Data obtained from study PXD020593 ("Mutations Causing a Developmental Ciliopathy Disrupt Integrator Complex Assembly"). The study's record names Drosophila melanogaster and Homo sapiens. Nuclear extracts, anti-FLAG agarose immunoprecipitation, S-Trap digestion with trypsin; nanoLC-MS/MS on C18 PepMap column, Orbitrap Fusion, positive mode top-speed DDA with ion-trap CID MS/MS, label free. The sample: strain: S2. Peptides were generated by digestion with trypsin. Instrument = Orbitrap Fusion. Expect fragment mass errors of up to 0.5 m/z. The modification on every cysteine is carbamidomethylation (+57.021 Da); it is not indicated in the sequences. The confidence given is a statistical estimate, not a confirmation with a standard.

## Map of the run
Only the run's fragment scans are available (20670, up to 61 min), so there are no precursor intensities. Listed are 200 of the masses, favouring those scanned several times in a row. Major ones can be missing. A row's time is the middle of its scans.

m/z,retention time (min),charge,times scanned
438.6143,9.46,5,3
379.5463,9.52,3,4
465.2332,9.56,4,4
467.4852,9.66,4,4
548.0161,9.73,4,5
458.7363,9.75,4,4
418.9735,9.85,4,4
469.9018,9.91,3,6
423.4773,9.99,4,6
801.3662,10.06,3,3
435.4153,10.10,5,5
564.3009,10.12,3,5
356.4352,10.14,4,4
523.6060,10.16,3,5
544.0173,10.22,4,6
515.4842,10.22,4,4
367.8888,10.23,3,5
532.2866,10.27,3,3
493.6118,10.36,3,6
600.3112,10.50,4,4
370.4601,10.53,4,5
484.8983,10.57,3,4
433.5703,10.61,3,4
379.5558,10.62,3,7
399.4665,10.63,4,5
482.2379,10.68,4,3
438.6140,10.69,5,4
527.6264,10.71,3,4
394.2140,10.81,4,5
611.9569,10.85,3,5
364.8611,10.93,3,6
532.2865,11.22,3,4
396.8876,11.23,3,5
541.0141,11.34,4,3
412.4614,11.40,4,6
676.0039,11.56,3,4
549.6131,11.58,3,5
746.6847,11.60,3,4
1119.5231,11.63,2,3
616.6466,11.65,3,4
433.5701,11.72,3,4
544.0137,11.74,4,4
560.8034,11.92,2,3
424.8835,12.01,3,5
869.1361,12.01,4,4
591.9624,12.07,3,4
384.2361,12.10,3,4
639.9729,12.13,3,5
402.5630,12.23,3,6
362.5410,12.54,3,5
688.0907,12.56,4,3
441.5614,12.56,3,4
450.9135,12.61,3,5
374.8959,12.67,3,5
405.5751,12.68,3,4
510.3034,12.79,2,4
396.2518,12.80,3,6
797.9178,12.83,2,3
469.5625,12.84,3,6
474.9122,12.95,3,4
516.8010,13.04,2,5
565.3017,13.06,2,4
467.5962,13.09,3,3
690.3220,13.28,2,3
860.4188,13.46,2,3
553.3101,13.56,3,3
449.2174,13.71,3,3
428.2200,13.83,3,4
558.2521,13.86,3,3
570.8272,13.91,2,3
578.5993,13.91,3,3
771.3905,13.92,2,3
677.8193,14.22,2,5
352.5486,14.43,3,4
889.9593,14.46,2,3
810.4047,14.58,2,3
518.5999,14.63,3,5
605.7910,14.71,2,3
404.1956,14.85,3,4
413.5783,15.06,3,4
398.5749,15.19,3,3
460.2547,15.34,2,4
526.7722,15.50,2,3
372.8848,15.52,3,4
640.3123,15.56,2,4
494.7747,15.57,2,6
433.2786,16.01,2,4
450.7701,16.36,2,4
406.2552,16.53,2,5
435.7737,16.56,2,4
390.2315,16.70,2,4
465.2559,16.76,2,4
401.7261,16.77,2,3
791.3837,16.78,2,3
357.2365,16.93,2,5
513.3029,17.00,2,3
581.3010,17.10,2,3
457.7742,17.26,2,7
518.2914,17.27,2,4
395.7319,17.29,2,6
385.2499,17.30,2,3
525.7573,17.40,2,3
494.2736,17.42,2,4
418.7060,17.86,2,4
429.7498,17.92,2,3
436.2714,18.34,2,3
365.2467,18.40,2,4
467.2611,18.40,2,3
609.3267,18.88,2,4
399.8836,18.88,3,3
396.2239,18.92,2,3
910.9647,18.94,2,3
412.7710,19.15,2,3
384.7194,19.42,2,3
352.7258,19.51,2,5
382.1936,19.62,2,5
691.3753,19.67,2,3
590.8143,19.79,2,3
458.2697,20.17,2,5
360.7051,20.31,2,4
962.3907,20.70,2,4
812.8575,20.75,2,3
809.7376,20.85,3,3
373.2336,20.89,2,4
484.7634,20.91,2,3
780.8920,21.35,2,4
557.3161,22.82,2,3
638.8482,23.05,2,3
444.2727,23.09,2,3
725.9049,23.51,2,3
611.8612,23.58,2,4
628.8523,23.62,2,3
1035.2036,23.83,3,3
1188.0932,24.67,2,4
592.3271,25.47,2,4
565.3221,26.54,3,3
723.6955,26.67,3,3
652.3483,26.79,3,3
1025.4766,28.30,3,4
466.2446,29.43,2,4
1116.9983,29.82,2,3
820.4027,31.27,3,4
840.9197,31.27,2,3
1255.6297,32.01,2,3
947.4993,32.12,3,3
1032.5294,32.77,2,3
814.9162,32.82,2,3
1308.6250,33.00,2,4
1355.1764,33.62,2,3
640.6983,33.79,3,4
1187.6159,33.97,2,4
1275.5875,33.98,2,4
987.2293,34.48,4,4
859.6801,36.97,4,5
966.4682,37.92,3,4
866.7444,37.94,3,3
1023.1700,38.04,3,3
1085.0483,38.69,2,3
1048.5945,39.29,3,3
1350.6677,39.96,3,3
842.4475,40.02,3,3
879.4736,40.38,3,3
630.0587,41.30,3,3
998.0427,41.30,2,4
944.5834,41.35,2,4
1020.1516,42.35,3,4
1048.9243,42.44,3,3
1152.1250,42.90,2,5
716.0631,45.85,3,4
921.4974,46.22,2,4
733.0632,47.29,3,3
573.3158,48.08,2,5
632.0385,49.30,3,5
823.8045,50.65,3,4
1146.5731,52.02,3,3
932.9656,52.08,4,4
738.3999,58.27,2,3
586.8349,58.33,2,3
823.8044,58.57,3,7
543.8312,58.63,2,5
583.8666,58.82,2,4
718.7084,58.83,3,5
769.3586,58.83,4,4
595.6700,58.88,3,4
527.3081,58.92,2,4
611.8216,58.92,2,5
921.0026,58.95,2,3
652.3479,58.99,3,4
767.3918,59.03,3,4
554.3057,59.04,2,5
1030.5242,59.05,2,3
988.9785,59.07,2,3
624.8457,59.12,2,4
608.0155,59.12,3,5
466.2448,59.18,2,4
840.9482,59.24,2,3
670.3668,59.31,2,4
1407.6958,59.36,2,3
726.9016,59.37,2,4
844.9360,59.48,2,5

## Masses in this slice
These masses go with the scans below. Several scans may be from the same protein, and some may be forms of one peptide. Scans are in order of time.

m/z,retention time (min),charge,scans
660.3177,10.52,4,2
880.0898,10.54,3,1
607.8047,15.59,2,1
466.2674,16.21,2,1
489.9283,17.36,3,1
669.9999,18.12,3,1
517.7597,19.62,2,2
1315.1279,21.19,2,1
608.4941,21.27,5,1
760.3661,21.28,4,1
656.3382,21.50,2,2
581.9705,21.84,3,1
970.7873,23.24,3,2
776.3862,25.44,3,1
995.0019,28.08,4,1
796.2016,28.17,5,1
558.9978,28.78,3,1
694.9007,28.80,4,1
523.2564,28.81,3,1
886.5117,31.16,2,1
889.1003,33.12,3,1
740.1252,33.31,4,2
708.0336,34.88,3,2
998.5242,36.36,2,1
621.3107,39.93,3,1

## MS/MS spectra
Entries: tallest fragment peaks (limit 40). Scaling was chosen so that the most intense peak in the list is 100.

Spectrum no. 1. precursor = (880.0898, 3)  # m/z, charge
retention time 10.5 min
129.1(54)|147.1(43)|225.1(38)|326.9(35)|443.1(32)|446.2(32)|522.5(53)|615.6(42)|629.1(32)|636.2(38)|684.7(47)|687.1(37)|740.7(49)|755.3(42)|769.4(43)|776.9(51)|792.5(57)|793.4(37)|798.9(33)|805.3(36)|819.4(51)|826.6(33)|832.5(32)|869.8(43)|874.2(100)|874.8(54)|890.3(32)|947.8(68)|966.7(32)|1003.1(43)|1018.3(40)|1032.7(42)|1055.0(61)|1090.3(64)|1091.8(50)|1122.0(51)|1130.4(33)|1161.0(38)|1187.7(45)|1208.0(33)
Top hit: HSESEQQTPVKKEEPAEEEAEVK
Probability correct: 0.90
What each peak is:
y1+: 147.1
y4+: 446.2
y10+: 1130.4
y21++: 1208.0
b2+: 225.1
b14++: 819.4
b18++: 1032.7
y1-H2O+: 129.1
b13++ or b20+++: 755.3
precursor-H2O+++: 874.2

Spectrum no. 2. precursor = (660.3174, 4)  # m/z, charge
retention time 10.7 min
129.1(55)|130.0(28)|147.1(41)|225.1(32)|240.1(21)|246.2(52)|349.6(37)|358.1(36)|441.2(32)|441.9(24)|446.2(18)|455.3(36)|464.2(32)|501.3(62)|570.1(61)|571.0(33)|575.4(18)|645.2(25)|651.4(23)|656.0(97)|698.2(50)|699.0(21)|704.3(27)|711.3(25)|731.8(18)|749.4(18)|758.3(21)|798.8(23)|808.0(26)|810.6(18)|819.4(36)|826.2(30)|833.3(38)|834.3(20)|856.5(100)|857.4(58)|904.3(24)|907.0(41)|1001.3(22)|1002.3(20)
The same neutral mass as scan 1, in a different charge state and at about the same time. Recurring here: that scan's b2+, b14++, y1+ and y4+.
Top hit: HSESEQQTPVKKEEPAEEEAEVK
Probability correct: 0.99
What each peak is:
y1+: 147.1
y2+: 246.2
y4+: 446.2
y5+: 575.4
y6+: 704.3
y7+: 833.3
y8+: 904.3
y9++: 501.3
y13++: 758.3
y14++: 808.0
y15++: 856.5
y16++: 907.0
b2+: 225.1
b4+: 441.2
b5+: 570.1
b6+: 698.2
b6++: 349.6
b7+: 826.2
b8++: 464.2
b14++: 819.4
b19+++: 731.8
y1-H2O+: 129.1
b14-H2O++: 810.6
y13-H2O++ or b20-H2O+++: 749.4
precursor-H2O++++: 656.0
b6+ 13C: 699.0
y7+ 13C: 834.3

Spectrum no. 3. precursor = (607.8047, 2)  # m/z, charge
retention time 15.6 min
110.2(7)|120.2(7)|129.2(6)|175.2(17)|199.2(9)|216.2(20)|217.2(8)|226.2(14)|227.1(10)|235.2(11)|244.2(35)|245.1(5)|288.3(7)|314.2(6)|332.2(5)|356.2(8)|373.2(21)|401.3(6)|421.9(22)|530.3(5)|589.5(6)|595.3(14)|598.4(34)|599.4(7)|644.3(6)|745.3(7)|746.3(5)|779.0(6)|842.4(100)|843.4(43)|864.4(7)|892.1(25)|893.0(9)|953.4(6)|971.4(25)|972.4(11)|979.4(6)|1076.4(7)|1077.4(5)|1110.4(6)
Top hit: NEEPTNEIIR
Probability correct: 0.99
What each peak is:
y1+: 175.2
y2+: 288.3
y3+: 401.3
y4+: 530.3
y5+: 644.3
y6+: 745.3
y7+: 842.4
y7++: 421.9
y8+: 971.4
b2+: 244.2
b3+: 373.2
y8-H2O+: 953.4
b2-H2O+: 226.2
b3-NH3+: 356.2
a2+: 216.2
precursor-H2O++: 598.4
y7+ 13C: 843.4
y8+ 13C: 972.4

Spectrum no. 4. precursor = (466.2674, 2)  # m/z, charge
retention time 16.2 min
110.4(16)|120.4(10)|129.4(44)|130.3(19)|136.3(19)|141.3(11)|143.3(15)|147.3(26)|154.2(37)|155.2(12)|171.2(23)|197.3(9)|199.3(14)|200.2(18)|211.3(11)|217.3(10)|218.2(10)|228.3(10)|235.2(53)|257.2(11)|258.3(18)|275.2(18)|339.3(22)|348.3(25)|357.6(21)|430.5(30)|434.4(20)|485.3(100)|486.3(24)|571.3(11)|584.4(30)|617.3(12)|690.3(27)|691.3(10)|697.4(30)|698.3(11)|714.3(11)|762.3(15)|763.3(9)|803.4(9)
Top hit: SM(ox)IVPLQK
Probability correct: 0.99
What each peak is:
y1+: 147.3
y2+: 275.2
y4+: 485.3
y5+: 584.4
y6+: 697.4
b2+: 235.2
b3+: 348.3
y2-H2O+: 257.2
y2-NH3+: 258.3
y4+ 13C: 486.3
y6+ 13C: 698.3

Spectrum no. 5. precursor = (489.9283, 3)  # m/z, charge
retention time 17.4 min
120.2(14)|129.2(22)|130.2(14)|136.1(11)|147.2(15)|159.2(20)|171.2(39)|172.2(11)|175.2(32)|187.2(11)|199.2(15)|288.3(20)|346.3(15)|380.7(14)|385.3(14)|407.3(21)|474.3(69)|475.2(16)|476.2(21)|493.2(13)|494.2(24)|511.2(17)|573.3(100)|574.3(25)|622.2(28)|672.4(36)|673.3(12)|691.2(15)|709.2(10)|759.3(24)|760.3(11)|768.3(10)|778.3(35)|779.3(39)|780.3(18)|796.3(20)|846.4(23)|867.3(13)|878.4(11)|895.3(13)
Top hit: RSYSQSSVVWIR
Probability correct: 0.99
What each peak is:
y1+: 175.2
y2+: 288.3
y3+: 474.3
y4+: 573.3
y5+: 672.4
y6+: 759.3
y6++: 380.7
y7+: 846.4
b3+: 407.3
b4+: 494.2
b5+: 622.2
b6+: 709.2
b7+: 796.3
b8+: 895.3
b4-H2O+: 476.2
b6-H2O++: 346.3
b7-H2O+: 778.3
a1+: 129.2
immonium Y: 136.1
immonium W: 159.2
y3+ 13C: 475.2
y4+ 13C: 574.3
y5+ 13C: 673.3
y6+ 13C: 760.3

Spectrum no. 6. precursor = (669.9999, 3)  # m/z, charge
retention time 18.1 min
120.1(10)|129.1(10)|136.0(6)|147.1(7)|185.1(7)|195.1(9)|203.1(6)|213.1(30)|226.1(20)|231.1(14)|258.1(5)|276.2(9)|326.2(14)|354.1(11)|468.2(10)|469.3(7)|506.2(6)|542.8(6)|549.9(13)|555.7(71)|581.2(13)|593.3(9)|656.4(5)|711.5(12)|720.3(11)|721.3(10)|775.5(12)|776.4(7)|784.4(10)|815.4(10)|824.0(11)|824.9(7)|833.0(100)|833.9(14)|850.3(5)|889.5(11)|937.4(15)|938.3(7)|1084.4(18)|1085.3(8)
Top hit: ETLPQQNIFSESKTEEK
Probability correct: 0.99
What each peak is:
y1+: 147.1
y2+: 276.2
y4+: 506.2
y7+: 850.3
y8+: 937.4
y9+: 1084.4
y9++: 542.8
y11++: 656.4
y12++: 720.3
y13++: 784.4
y14++: 833.0
y14+++: 555.7
y15++: 889.5
y15+++: 593.3
b2+: 231.1
y1-H2O+: 129.1
y2-H2O+: 258.1
y12-H2O++: 711.5
y13-H2O++: 775.5
y14-H2O++: 824.0
b2-H2O+: 213.1
b3-H2O+: 326.2
immonium F: 120.1
y8+ 13C: 938.3
y9+ 13C: 1085.3

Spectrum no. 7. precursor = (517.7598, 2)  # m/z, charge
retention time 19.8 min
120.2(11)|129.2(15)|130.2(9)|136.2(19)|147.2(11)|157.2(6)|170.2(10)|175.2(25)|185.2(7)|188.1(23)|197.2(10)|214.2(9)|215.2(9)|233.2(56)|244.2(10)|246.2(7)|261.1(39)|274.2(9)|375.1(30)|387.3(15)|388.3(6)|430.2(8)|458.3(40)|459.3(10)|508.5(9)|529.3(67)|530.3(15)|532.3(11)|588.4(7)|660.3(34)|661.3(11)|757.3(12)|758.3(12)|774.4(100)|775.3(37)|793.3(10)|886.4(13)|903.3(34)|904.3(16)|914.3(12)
Top hit: MENMAALVR
Probability correct: 0.99
What each peak is:
y1+: 175.2
y2+: 274.2
y3+: 387.3
y4+: 458.3
y5+: 529.3
y6+: 660.3
y7+: 774.4
y8+: 903.3
b2+: 261.1
b3+: 375.1
y1-H2O+: 157.2
a2+: 233.2
y4+ 13C: 459.3
y5+ 13C: 530.3
y6+ 13C: 661.3
y7+ 13C: 775.3
y8+ 13C: 904.3

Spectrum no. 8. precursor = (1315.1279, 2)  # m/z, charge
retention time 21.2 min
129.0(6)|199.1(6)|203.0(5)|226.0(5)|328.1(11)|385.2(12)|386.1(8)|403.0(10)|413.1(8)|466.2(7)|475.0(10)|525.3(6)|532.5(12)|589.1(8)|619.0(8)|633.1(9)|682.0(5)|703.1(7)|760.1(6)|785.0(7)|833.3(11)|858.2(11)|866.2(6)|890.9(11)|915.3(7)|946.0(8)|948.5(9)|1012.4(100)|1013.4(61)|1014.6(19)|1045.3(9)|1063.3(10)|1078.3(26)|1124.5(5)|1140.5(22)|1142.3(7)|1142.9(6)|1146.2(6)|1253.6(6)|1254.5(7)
Top hit: DTEESGDDDVTIVLKPGPQTEQQK
Probability correct: 0.99
What each peak is:
y3+: 403.0
y5+: 633.1
y7+: 858.2
y8+: 915.3
y9+: 1012.4
y10+: 1140.5
y11+: 1253.6
y15++: 833.3
y16++: 890.9
y17++: 948.5
y20++: 1078.3
y21++: 1142.3
b4+: 475.0
b6+: 619.0
b10+: 1063.3
y1-H2O+: 129.0
y3-H2O+: 385.2
b2-H2O+: 199.1
b10-H2O+: 1045.3
b11-H2O+: 1146.2
y9+ 13C: 1013.4

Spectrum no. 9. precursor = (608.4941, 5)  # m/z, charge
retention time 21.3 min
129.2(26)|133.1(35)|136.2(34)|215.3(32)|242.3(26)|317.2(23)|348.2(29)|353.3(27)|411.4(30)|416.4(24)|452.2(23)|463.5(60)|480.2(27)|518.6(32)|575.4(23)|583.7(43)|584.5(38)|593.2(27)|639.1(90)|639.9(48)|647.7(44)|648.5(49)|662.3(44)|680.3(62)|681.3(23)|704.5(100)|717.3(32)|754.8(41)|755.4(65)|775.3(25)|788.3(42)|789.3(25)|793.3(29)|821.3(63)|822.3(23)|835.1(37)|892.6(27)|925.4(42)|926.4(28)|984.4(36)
Top hit: ECAHLSLN(deam)GASNDCTLQLQHAATELRK
Probability correct: 0.85
Alternative assignments: other (0.15)
What each peak is:
y3+: 416.4
y6+: 717.3
y7+: 788.3
y8+: 925.4
y10++: 583.7
y11++: 647.7
y12++: 704.5
y13++: 754.8
y14++: 835.1
y15++: 892.6
y17+++: 662.3
b4-H2O+: 480.2
b5-H2O+: 593.2
b7-H2O+: 793.3
b8++ or y8++: 463.5
y7+ 13C: 789.3

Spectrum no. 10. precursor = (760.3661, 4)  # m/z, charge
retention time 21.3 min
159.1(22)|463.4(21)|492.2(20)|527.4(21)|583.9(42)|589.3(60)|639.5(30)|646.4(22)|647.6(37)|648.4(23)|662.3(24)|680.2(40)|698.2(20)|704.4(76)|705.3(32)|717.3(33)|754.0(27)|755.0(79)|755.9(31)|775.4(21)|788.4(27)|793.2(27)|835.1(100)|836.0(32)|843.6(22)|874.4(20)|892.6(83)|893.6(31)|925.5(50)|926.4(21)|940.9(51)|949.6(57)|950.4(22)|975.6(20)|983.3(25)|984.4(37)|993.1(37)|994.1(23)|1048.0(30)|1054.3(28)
Same neutral mass as scan 9, in a different charge state and at about the same time. Recurring here: scan 9's y7+, y8+, y10++, y12++, y13++, y14++, y15++ and y17+++.
Top hit: ECAHLSLN(deam)GASNDCTLQLQHAATELRK
Probability correct: 0.95
What each peak is:
y5+: 646.4
y6+: 717.3
y7+: 788.4
y8+: 925.5
y10++: 583.9
y12++: 704.4
y13++: 755.0
y14++: 835.1
y15++: 892.6
y16++: 949.6
y17++: 993.1
y17+++: 662.3
b6+: 698.2
b9+: 983.3
b9++: 492.2
b10+: 1054.3
y19-H2O++: 1048.0
b6-H2O+: 680.2
b7-H2O+: 793.2
y8++ or b8++: 463.4

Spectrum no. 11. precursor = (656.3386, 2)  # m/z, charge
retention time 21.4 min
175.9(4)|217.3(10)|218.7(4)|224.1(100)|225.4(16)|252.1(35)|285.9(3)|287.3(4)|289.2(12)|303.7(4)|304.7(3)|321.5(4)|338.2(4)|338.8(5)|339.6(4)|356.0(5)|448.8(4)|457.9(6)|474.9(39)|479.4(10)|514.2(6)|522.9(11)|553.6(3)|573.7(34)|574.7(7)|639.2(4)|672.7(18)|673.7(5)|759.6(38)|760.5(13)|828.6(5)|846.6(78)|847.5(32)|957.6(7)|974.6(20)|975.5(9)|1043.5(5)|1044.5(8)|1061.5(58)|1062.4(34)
Compared with scan 5, this peptide measures about 156.10 Da lighter. The peaks in common include scan 5's y4+, y5+, y6+ and y7+. Moved by the same mass: that scan's b4+ to 338.2 (b3+ here), b6+ to 553.6 (b5+ here).
Top hit: SYSQSSVVWIR
Probability correct: 0.99
What each peak is:
y4+: 573.7
y5+: 672.7
y6+: 759.6
y7+: 846.6
y8+: 974.6
y9+: 1061.5
b3+: 338.2
b5+: 553.6
y7-H2O+: 828.6
y8-NH3+: 957.6
y4+ 13C: 574.7
y5+ 13C: 673.7
y6+ 13C: 760.5
y7+ 13C: 847.5
y8+ 13C: 975.5
y9+ 13C: 1062.4

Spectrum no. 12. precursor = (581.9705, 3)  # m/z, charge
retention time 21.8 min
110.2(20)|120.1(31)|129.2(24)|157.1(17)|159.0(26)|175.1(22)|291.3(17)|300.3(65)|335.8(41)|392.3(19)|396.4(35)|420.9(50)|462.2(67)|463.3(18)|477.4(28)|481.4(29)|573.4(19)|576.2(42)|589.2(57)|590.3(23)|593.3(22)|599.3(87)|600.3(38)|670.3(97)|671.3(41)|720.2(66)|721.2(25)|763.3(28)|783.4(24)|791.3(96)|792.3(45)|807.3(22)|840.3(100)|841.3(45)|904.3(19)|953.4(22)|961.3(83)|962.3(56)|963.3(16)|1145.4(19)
Top hit: REMTAMALGLAHSLSR
Probability correct: 0.99
What each peak is:
y1+: 175.1
y4+: 462.2
y5+: 599.3
y5++: 300.3
y6+: 670.3
y6++: 335.8
y7+: 783.4
y7++: 392.3
y8+: 840.3
y8++: 420.9
y9+: 953.4
y9++: 477.4
b5+: 589.2
b6+: 720.2
b7+: 791.3
b7++: 396.4
b8+: 904.3
b9+: 961.3
b9++: 481.4
b11+: 1145.4
b11++: 573.4
y1-H2O+: 157.1
a1+: 129.2
a7+: 763.3
precursor-H2O+++: 576.2
y4+ 13C: 463.3
b5+ 13C: 590.3
y5+ 13C: 600.3
y6+ 13C: 671.3
b6+ 13C: 721.2
b7+ 13C: 792.3
y8+ 13C: 841.3
b9+ 13C: 962.3

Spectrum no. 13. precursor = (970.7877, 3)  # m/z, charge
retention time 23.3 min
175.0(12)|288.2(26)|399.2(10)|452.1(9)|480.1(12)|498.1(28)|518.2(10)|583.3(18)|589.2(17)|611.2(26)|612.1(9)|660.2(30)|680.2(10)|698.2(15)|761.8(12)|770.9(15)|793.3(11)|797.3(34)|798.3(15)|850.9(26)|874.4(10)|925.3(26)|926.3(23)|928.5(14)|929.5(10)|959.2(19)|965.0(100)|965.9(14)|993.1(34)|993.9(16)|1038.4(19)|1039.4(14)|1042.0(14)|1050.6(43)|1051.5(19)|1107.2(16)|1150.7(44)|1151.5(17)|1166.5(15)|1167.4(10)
Relative to scan 9, this peptide measures about 128.09 Da lighter. Moved by the same mass, divided by the ion's charge: that scan's y3+ to 288.2 (y2+ here), y6+ to 589.2 (y5+ here), y7+ to 660.2 (y6+ here), y8+ to 797.3 (y7+ here), y14++ to 770.9 (y13++ here).
Top hit: ECAHLSLN(deam)GASNDCTLQLQHAATELR
Probability correct: 0.90
Alternative assignments: ECAHLSLNGASN(deam)DCTLQLQHAATELR (0.05)
What each peak is for the first candidate:
y1+: 175.0
y2+: 288.2
y4+: 518.2
y5+: 589.2
y6+: 660.2
y7+: 797.3
y8+: 925.3
y9+: 1038.4
y10+: 1166.5
y13++: 770.9
y18++: 993.1
y19++: 1050.6
y20++: 1107.2
y21++: 1150.7
y23+++: 850.9
y24+++: 874.4
b4+: 498.1
b5+: 611.2
b6+: 698.2
b4-H2O+: 480.1
b6-H2O+: 680.2
b7-H2O+: 793.3
y7++ or y3-H2O+: 399.2
b5+ 13C: 612.1
y7+ 13C: 798.3
y9+ 13C: 1039.4
y10+ 13C: 1167.4

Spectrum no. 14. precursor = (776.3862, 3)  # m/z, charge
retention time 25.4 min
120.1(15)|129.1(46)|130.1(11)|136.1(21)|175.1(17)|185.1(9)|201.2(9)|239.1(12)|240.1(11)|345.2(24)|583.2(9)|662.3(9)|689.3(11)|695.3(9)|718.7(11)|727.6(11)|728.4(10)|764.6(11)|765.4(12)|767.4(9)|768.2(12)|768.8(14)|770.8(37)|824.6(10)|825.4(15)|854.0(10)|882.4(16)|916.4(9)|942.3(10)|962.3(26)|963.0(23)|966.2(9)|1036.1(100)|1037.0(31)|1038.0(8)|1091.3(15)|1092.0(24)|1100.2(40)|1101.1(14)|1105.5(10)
Top hit: KQFCDLFALAAEEDTTVGRR
Probability correct: 0.90
What each peak is:
y1+: 175.1
y6+: 689.3
y6++: 345.2
y13++: 695.3
y14++: 768.8
y15++: 825.4
y16++: 882.4
y17++: 963.0
y18++: 1036.1
y19++: 1100.2
b2++: 129.1
b19+++: 718.7
y8-NH3+: 916.4
y19-H2O++: 1091.3
b2-H2O+: 239.1
b5-NH3+: 662.3
b9-H2O+: 1105.5
precursor-H2O+++: 770.8
immonium F: 120.1

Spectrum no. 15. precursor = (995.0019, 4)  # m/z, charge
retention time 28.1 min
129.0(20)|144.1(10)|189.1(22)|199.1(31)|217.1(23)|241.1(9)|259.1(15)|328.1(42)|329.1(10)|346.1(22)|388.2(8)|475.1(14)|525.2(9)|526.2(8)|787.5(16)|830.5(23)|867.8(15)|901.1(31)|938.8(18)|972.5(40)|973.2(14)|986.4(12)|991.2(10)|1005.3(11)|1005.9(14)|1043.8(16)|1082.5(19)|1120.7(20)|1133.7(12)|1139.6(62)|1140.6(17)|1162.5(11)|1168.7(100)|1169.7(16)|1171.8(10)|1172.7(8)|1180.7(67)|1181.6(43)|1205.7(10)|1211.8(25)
Top hit: DTEESGDDDVTIVLKPGPQTEQQKENLCVLLHGALK
Probability correct: 0.90
What each peak is:
y4+: 388.2
y5+: 525.2
y17++: 991.2
y21++: 1180.7
y21+++: 787.5
y24+++: 901.1
y25+++: 938.8
y26+++: 972.5
y27+++: 1005.3
y28+++: 1043.8
y31+++: 1139.6
b2+: 217.1
b3+: 346.1
b4+: 475.1
y1-H2O+: 129.0
y21-H2O++: 1171.8
b2-H2O+: 199.1
b3-H2O+: 328.1
a2+: 189.1

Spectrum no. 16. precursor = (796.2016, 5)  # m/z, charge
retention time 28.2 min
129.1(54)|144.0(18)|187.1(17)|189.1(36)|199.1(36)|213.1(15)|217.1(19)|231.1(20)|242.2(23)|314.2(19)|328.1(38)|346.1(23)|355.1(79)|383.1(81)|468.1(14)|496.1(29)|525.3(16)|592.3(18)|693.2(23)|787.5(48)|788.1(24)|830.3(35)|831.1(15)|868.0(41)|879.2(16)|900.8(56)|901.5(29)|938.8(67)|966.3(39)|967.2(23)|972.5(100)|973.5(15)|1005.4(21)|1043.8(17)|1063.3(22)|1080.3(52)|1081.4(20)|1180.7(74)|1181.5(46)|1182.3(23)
The same neutral mass as scan 15, in a different charge state and at about the same time. The peaks in common include that scan's y5+, y21++, y21+++, y24+++, y25+++, y26+++, y27+++ and y28+++.
Top hit: DTEESGDDDVTIVLKPGPQTEQQKENLCVLLHGALK
Probability correct: 0.90
What each peak is:
y5+: 525.3
y21++: 1180.7
y21+++: 787.5
y22+++: 830.3
y23+++: 868.0
y24+++: 900.8
y25+++: 938.8
y26+++: 972.5
y27+++: 1005.4
y28+++: 1043.8
b2+: 217.1
b3+: 346.1
b10+: 1063.3
y1-H2O+: 129.1
y2-H2O+: 242.2
y3-NH3+: 314.2
b2-H2O+: 199.1
b3-H2O+: 328.1
a2+: 189.1

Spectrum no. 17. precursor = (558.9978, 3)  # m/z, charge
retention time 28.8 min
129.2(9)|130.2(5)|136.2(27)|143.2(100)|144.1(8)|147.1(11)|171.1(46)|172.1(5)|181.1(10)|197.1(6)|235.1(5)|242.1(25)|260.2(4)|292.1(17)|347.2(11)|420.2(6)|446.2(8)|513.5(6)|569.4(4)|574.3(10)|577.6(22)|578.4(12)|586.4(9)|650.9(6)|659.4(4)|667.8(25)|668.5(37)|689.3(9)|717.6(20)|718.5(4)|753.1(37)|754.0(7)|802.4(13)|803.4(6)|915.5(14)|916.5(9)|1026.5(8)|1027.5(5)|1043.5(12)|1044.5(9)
Top hit: GLAVYQQLLDKVSLK
Probability correct: 0.99
What each peak is:
y1+: 147.1
y2+: 260.2
y3+: 347.2
y4+: 446.2
y5+: 574.3
y6+: 689.3
y7+: 802.4
y8+: 915.5
y9+: 1043.5
y10++: 586.4
y11++: 667.8
y12++: 717.6
y13++: 753.1
b2+: 171.1
b3+: 242.1
y10-H2O++: 577.6
a2+: 143.2
immonium Y: 136.2
y7+ 13C: 803.4
y8+ 13C: 916.5
y9+ 13C: 1044.5

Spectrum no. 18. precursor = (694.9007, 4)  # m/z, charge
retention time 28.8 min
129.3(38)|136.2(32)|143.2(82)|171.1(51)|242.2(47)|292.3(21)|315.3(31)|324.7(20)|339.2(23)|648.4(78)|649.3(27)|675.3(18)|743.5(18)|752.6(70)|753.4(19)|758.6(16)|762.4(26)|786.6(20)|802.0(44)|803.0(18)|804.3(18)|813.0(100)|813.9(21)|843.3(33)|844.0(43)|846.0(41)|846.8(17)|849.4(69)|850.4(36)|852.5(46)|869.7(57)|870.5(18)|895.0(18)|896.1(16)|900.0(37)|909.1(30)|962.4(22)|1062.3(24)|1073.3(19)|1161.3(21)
Top hit: GLAVYQQLLDKVSLKGQLFMTKPAK
Probability correct: 0.90
What each peak is:
y3+: 315.3
y6+: 675.3
y19++: 1073.3
y20+++: 758.6
y21+++: 813.0
y22+++: 846.0
y23+++: 869.7
b2+: 171.1
b3+: 242.2
y1-H2O+: 129.3
b7-NH3+: 743.5
a2+: 143.2
immonium Y: 136.2

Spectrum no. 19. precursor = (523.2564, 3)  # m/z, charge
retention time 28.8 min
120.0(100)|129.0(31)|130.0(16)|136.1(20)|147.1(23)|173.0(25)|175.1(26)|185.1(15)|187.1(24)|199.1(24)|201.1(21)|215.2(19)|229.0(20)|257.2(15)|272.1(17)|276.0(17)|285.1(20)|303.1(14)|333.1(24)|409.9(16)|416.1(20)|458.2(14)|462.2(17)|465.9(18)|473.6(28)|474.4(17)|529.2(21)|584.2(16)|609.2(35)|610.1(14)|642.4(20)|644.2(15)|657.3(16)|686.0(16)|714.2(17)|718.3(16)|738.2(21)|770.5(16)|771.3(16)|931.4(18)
Top hit: NPPGFAFVEFESAR
Probability correct: 0.90
What each peak is:
y1+: 175.1
y3+: 333.1
y4+: 462.2
y5+: 609.2
y6+: 738.2
b6+: 584.2
b8++: 416.1
y2-NH3+: 229.0
immonium F: 120.0
y5+ 13C: 610.1

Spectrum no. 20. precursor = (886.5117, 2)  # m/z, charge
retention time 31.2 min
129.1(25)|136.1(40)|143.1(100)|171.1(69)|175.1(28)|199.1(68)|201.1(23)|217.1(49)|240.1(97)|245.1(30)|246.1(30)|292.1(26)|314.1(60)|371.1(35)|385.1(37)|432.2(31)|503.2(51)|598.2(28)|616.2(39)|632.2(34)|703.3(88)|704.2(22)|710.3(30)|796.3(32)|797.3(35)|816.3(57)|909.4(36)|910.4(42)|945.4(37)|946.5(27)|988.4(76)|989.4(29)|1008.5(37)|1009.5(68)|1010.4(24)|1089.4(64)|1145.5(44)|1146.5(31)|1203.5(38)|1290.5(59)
Top hit: VVITDVTVNLETVTIR
Probability correct: 0.90
What each peak is:
y1+: 175.1
y8+: 945.4
y10+: 1145.5
b2+: 199.1
b7-H2O+: 710.3
a2+: 171.1
y8+ 13C: 946.5
y10+ 13C: 1146.5

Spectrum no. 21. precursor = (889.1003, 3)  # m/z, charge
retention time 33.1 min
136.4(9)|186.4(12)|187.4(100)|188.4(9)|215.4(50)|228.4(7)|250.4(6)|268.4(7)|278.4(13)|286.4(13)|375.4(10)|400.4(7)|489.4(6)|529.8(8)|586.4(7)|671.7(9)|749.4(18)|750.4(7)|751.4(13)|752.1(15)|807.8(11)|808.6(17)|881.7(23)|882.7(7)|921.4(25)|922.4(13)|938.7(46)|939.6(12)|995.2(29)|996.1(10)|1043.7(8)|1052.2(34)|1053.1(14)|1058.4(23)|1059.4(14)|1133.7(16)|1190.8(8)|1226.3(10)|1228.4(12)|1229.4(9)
Top hit: TLANYNLNFICLGLHGDYYFTR
Probability correct: 0.99
What each peak is:
y5+: 749.4
y5++: 375.4
y7+: 921.4
y8+: 1058.4
y8++: 529.8
y10+: 1228.4
y11++: 671.7
y12++: 751.4
y13++: 807.8
y14++: 881.7
y15++: 938.7
y16++: 995.2
y17++: 1052.2
y18++: 1133.7
y19++: 1190.8
y20++: 1226.3
b2+: 215.4
b3+: 286.4
b4+: 400.4
b3-H2O+: 268.4
a2+: 187.4
y5+ 13C: 750.4
y7+ 13C: 922.4
y8+ 13C: 1059.4
y10+ 13C: 1229.4

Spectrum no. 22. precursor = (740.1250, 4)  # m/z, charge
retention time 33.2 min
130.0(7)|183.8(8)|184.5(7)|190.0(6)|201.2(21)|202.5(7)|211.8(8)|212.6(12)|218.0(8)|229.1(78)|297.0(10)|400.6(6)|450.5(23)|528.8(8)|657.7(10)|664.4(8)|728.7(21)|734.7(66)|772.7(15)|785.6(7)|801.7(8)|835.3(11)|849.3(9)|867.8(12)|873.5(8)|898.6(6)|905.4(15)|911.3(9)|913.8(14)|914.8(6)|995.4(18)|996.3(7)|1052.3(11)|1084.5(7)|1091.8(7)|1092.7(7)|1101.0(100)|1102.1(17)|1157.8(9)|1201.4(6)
Top hit: LNLDTSNPNYELEKLEADIKEFYAK
Probability correct: 0.99
What each peak is:
y2+: 218.0
y6+: 785.6
y7+: 898.6
y9+: 1084.5
y13+++: 528.8
y14++: 849.3
y15++: 913.8
y16++: 995.4
y17++: 1052.3
y18++: 1101.0
y19++: 1157.8
y20++: 1201.4
b4++: 229.1
y1-NH3+: 130.0
y2-NH3+: 201.2

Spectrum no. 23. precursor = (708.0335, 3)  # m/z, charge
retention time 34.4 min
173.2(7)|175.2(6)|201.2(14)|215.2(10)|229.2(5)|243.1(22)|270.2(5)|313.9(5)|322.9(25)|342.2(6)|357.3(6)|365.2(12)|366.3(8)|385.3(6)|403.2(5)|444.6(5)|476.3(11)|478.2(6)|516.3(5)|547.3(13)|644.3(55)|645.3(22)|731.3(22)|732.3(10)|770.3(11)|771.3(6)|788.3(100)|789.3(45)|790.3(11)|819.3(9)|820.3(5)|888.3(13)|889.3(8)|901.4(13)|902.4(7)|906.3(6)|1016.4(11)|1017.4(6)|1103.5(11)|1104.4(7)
Top hit: IEVCGFLSLSDIGSPATLSR
Probability correct: 0.99
What each peak is:
y1+: 175.2
y4+: 476.3
y5+: 547.3
y6+: 644.3
y6++: 322.9
y7+: 731.3
y8+: 788.3
y9+: 901.4
y10+: 1016.4
y11+: 1103.5
b2+: 243.1
b3+: 342.2
b7+: 819.3
b8+: 906.3
y8-H2O+: 770.3
b8-H2O+: 888.3
a2+: 215.2
y6+ 13C: 645.3
y7+ 13C: 732.3
y8+ 13C: 789.3
b7+ 13C: 820.3
b8-H2O+ 13C: 889.3
y9+ 13C: 902.4
y10+ 13C: 1017.4
y11+ 13C: 1104.4

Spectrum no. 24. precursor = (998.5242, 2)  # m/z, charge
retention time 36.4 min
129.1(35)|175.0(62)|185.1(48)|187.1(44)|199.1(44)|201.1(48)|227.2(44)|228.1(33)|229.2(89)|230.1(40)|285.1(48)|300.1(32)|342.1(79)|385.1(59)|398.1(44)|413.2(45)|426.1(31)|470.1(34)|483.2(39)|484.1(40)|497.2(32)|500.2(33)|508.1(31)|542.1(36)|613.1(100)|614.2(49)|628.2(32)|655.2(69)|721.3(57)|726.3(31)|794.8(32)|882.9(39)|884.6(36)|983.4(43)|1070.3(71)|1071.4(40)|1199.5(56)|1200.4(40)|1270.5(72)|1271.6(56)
Top hit: VELAEAIAESFDAFVTKR
Probability correct: 0.99
What each peak is:
y1+: 175.0
y6+: 721.3
y8+: 983.4
y9+: 1070.3
y10+: 1199.5
y11+: 1270.5
y16++: 884.6
b2+: 229.2
b3+: 342.1
b4+: 413.2
b5+: 542.1
b6+: 613.1
b7+: 726.3
y2-H2O+: 285.1
a2+: 201.1
b6+ 13C: 614.2
y9+ 13C: 1071.4
y10+ 13C: 1200.4
y11+ 13C: 1271.6

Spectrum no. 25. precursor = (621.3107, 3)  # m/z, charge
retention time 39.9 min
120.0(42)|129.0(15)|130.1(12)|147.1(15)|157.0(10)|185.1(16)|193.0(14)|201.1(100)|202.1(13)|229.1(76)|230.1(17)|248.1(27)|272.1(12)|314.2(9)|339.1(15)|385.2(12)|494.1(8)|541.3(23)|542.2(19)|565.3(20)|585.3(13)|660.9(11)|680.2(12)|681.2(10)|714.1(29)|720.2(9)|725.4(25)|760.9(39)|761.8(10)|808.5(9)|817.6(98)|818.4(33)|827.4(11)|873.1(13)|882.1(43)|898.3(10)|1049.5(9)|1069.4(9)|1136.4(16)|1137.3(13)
Relative to scan 24, the neutral mass is about 134.12 Da lighter. The peaks in common include that scan's b2+. Shifted by that mass, divided by the ion's charge: that scan's y11+ to 1136.4 (y10+ here), y16++ to 817.6 (y15++ here).
Top hit: VELAEAIAESFDAFVTK, carrying a sodium ion in place of a proton (+21.982 Da) at an undetermined site
Probability correct: 0.90
What each peak is:
y1+: 147.1
y2+: 248.1
y4+: 494.1
y5+: 565.3
y6+: 680.2
y7+: 827.4
y10+: 1136.4
y12++: 660.9
y13++: 725.4
y14++: 760.9
y15++: 817.6
y16++: 882.1
b2+: 229.1
y1-H2O+: 129.0
y16-H2O++: 873.1
a2+: 201.1
a3+: 314.2
a4+: 385.2
a6+: 585.3
immonium F: 120.0
y10+ 13C: 1137.3

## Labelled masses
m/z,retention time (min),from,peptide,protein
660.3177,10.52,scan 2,HSESEQQTPVKKEEPAEEEAEVK,nop5
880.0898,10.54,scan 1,HSESEQQTPVKKEEPAEEEAEVK,nop5
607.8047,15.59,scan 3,NEEPTNEIIR,IntS3
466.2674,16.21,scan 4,SM(ox)IVPLQK,IntS14
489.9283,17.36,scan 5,RSYSQSSVVWIR,IntS14
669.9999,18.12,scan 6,ETLPQQNIFSESKTEEK,IntS3
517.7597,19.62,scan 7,MENMAALVR,IntS14
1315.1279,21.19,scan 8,DTEESGDDDVTIVLKPGPQTEQQK,IntS14
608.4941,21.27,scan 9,ECAHLSLN(deam)GASNDCTLQLQHAATELRK,IntS14
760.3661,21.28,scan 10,ECAHLSLN(deam)GASNDCTLQLQHAATELRK,IntS14
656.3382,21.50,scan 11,SYSQSSVVWIR,IntS14
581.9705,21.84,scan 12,REMTAMALGLAHSLSR,nop5
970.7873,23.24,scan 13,ECAHLSLN(deam)GASNDCTLQLQHAATELR (site uncertain),IntS14
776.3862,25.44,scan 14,KQFCDLFALAAEEDTTVGRR,IntS3
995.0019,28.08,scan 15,DTEESGDDDVTIVLKPGPQTEQQKENLCVLLHGALK,IntS14
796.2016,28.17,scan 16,DTEESGDDDVTIVLKPGPQTEQQKENLCVLLHGALK,IntS14
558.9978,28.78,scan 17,GLAVYQQLLDKVSLK,IntS14
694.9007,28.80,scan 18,GLAVYQQLLDKVSLKGQLFMTKPAK,IntS14
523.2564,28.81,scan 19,NPPGFAFVEFESAR,x16
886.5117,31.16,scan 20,VVITDVTVNLETVTIR,Pc
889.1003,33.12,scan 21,TLANYNLNFICLGLHGDYYFTR,IntS14
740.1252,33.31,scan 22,LNLDTSNPNYELEKLEADIKEFYAK,IntS14
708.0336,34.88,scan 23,IEVCGFLSLSDIGSPATLSR,IntS14
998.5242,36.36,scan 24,VELAEAIAESFDAFVTKR,IntS3
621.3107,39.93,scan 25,VELAEAIAESFDAFVTK + a sodium ion in place of a proton (+21.982 Da) (site open),IntS3

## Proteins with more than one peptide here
- Scans 1, 2 and 12: 2 peptides of Nucleolar protein 58 (nop5, Q9VM69). These scans cover residues 134-149 and 445-467 of its 511 residues.
- Scans 3, 6, 14, 24 and 25: 5 peptides of Integrator complex subunit 3 (IntS3, Q7PLS8). These scans cover residues 580-597, 635-651, 865-874 and 985-1004 of its 1068 residues.
- Scans 4, 5, 7, 8, 9, 10, 11, 13, 15, 16, 17, 18, 21, 22 and 23: 13 peptides of Integrator complex subunit 14 (IntS14, Q9VPY0). These scans cover residues 144-190, 276-295, 325-349, 353-397, 460-471, 526-552 and 560-567 of its 587 residues.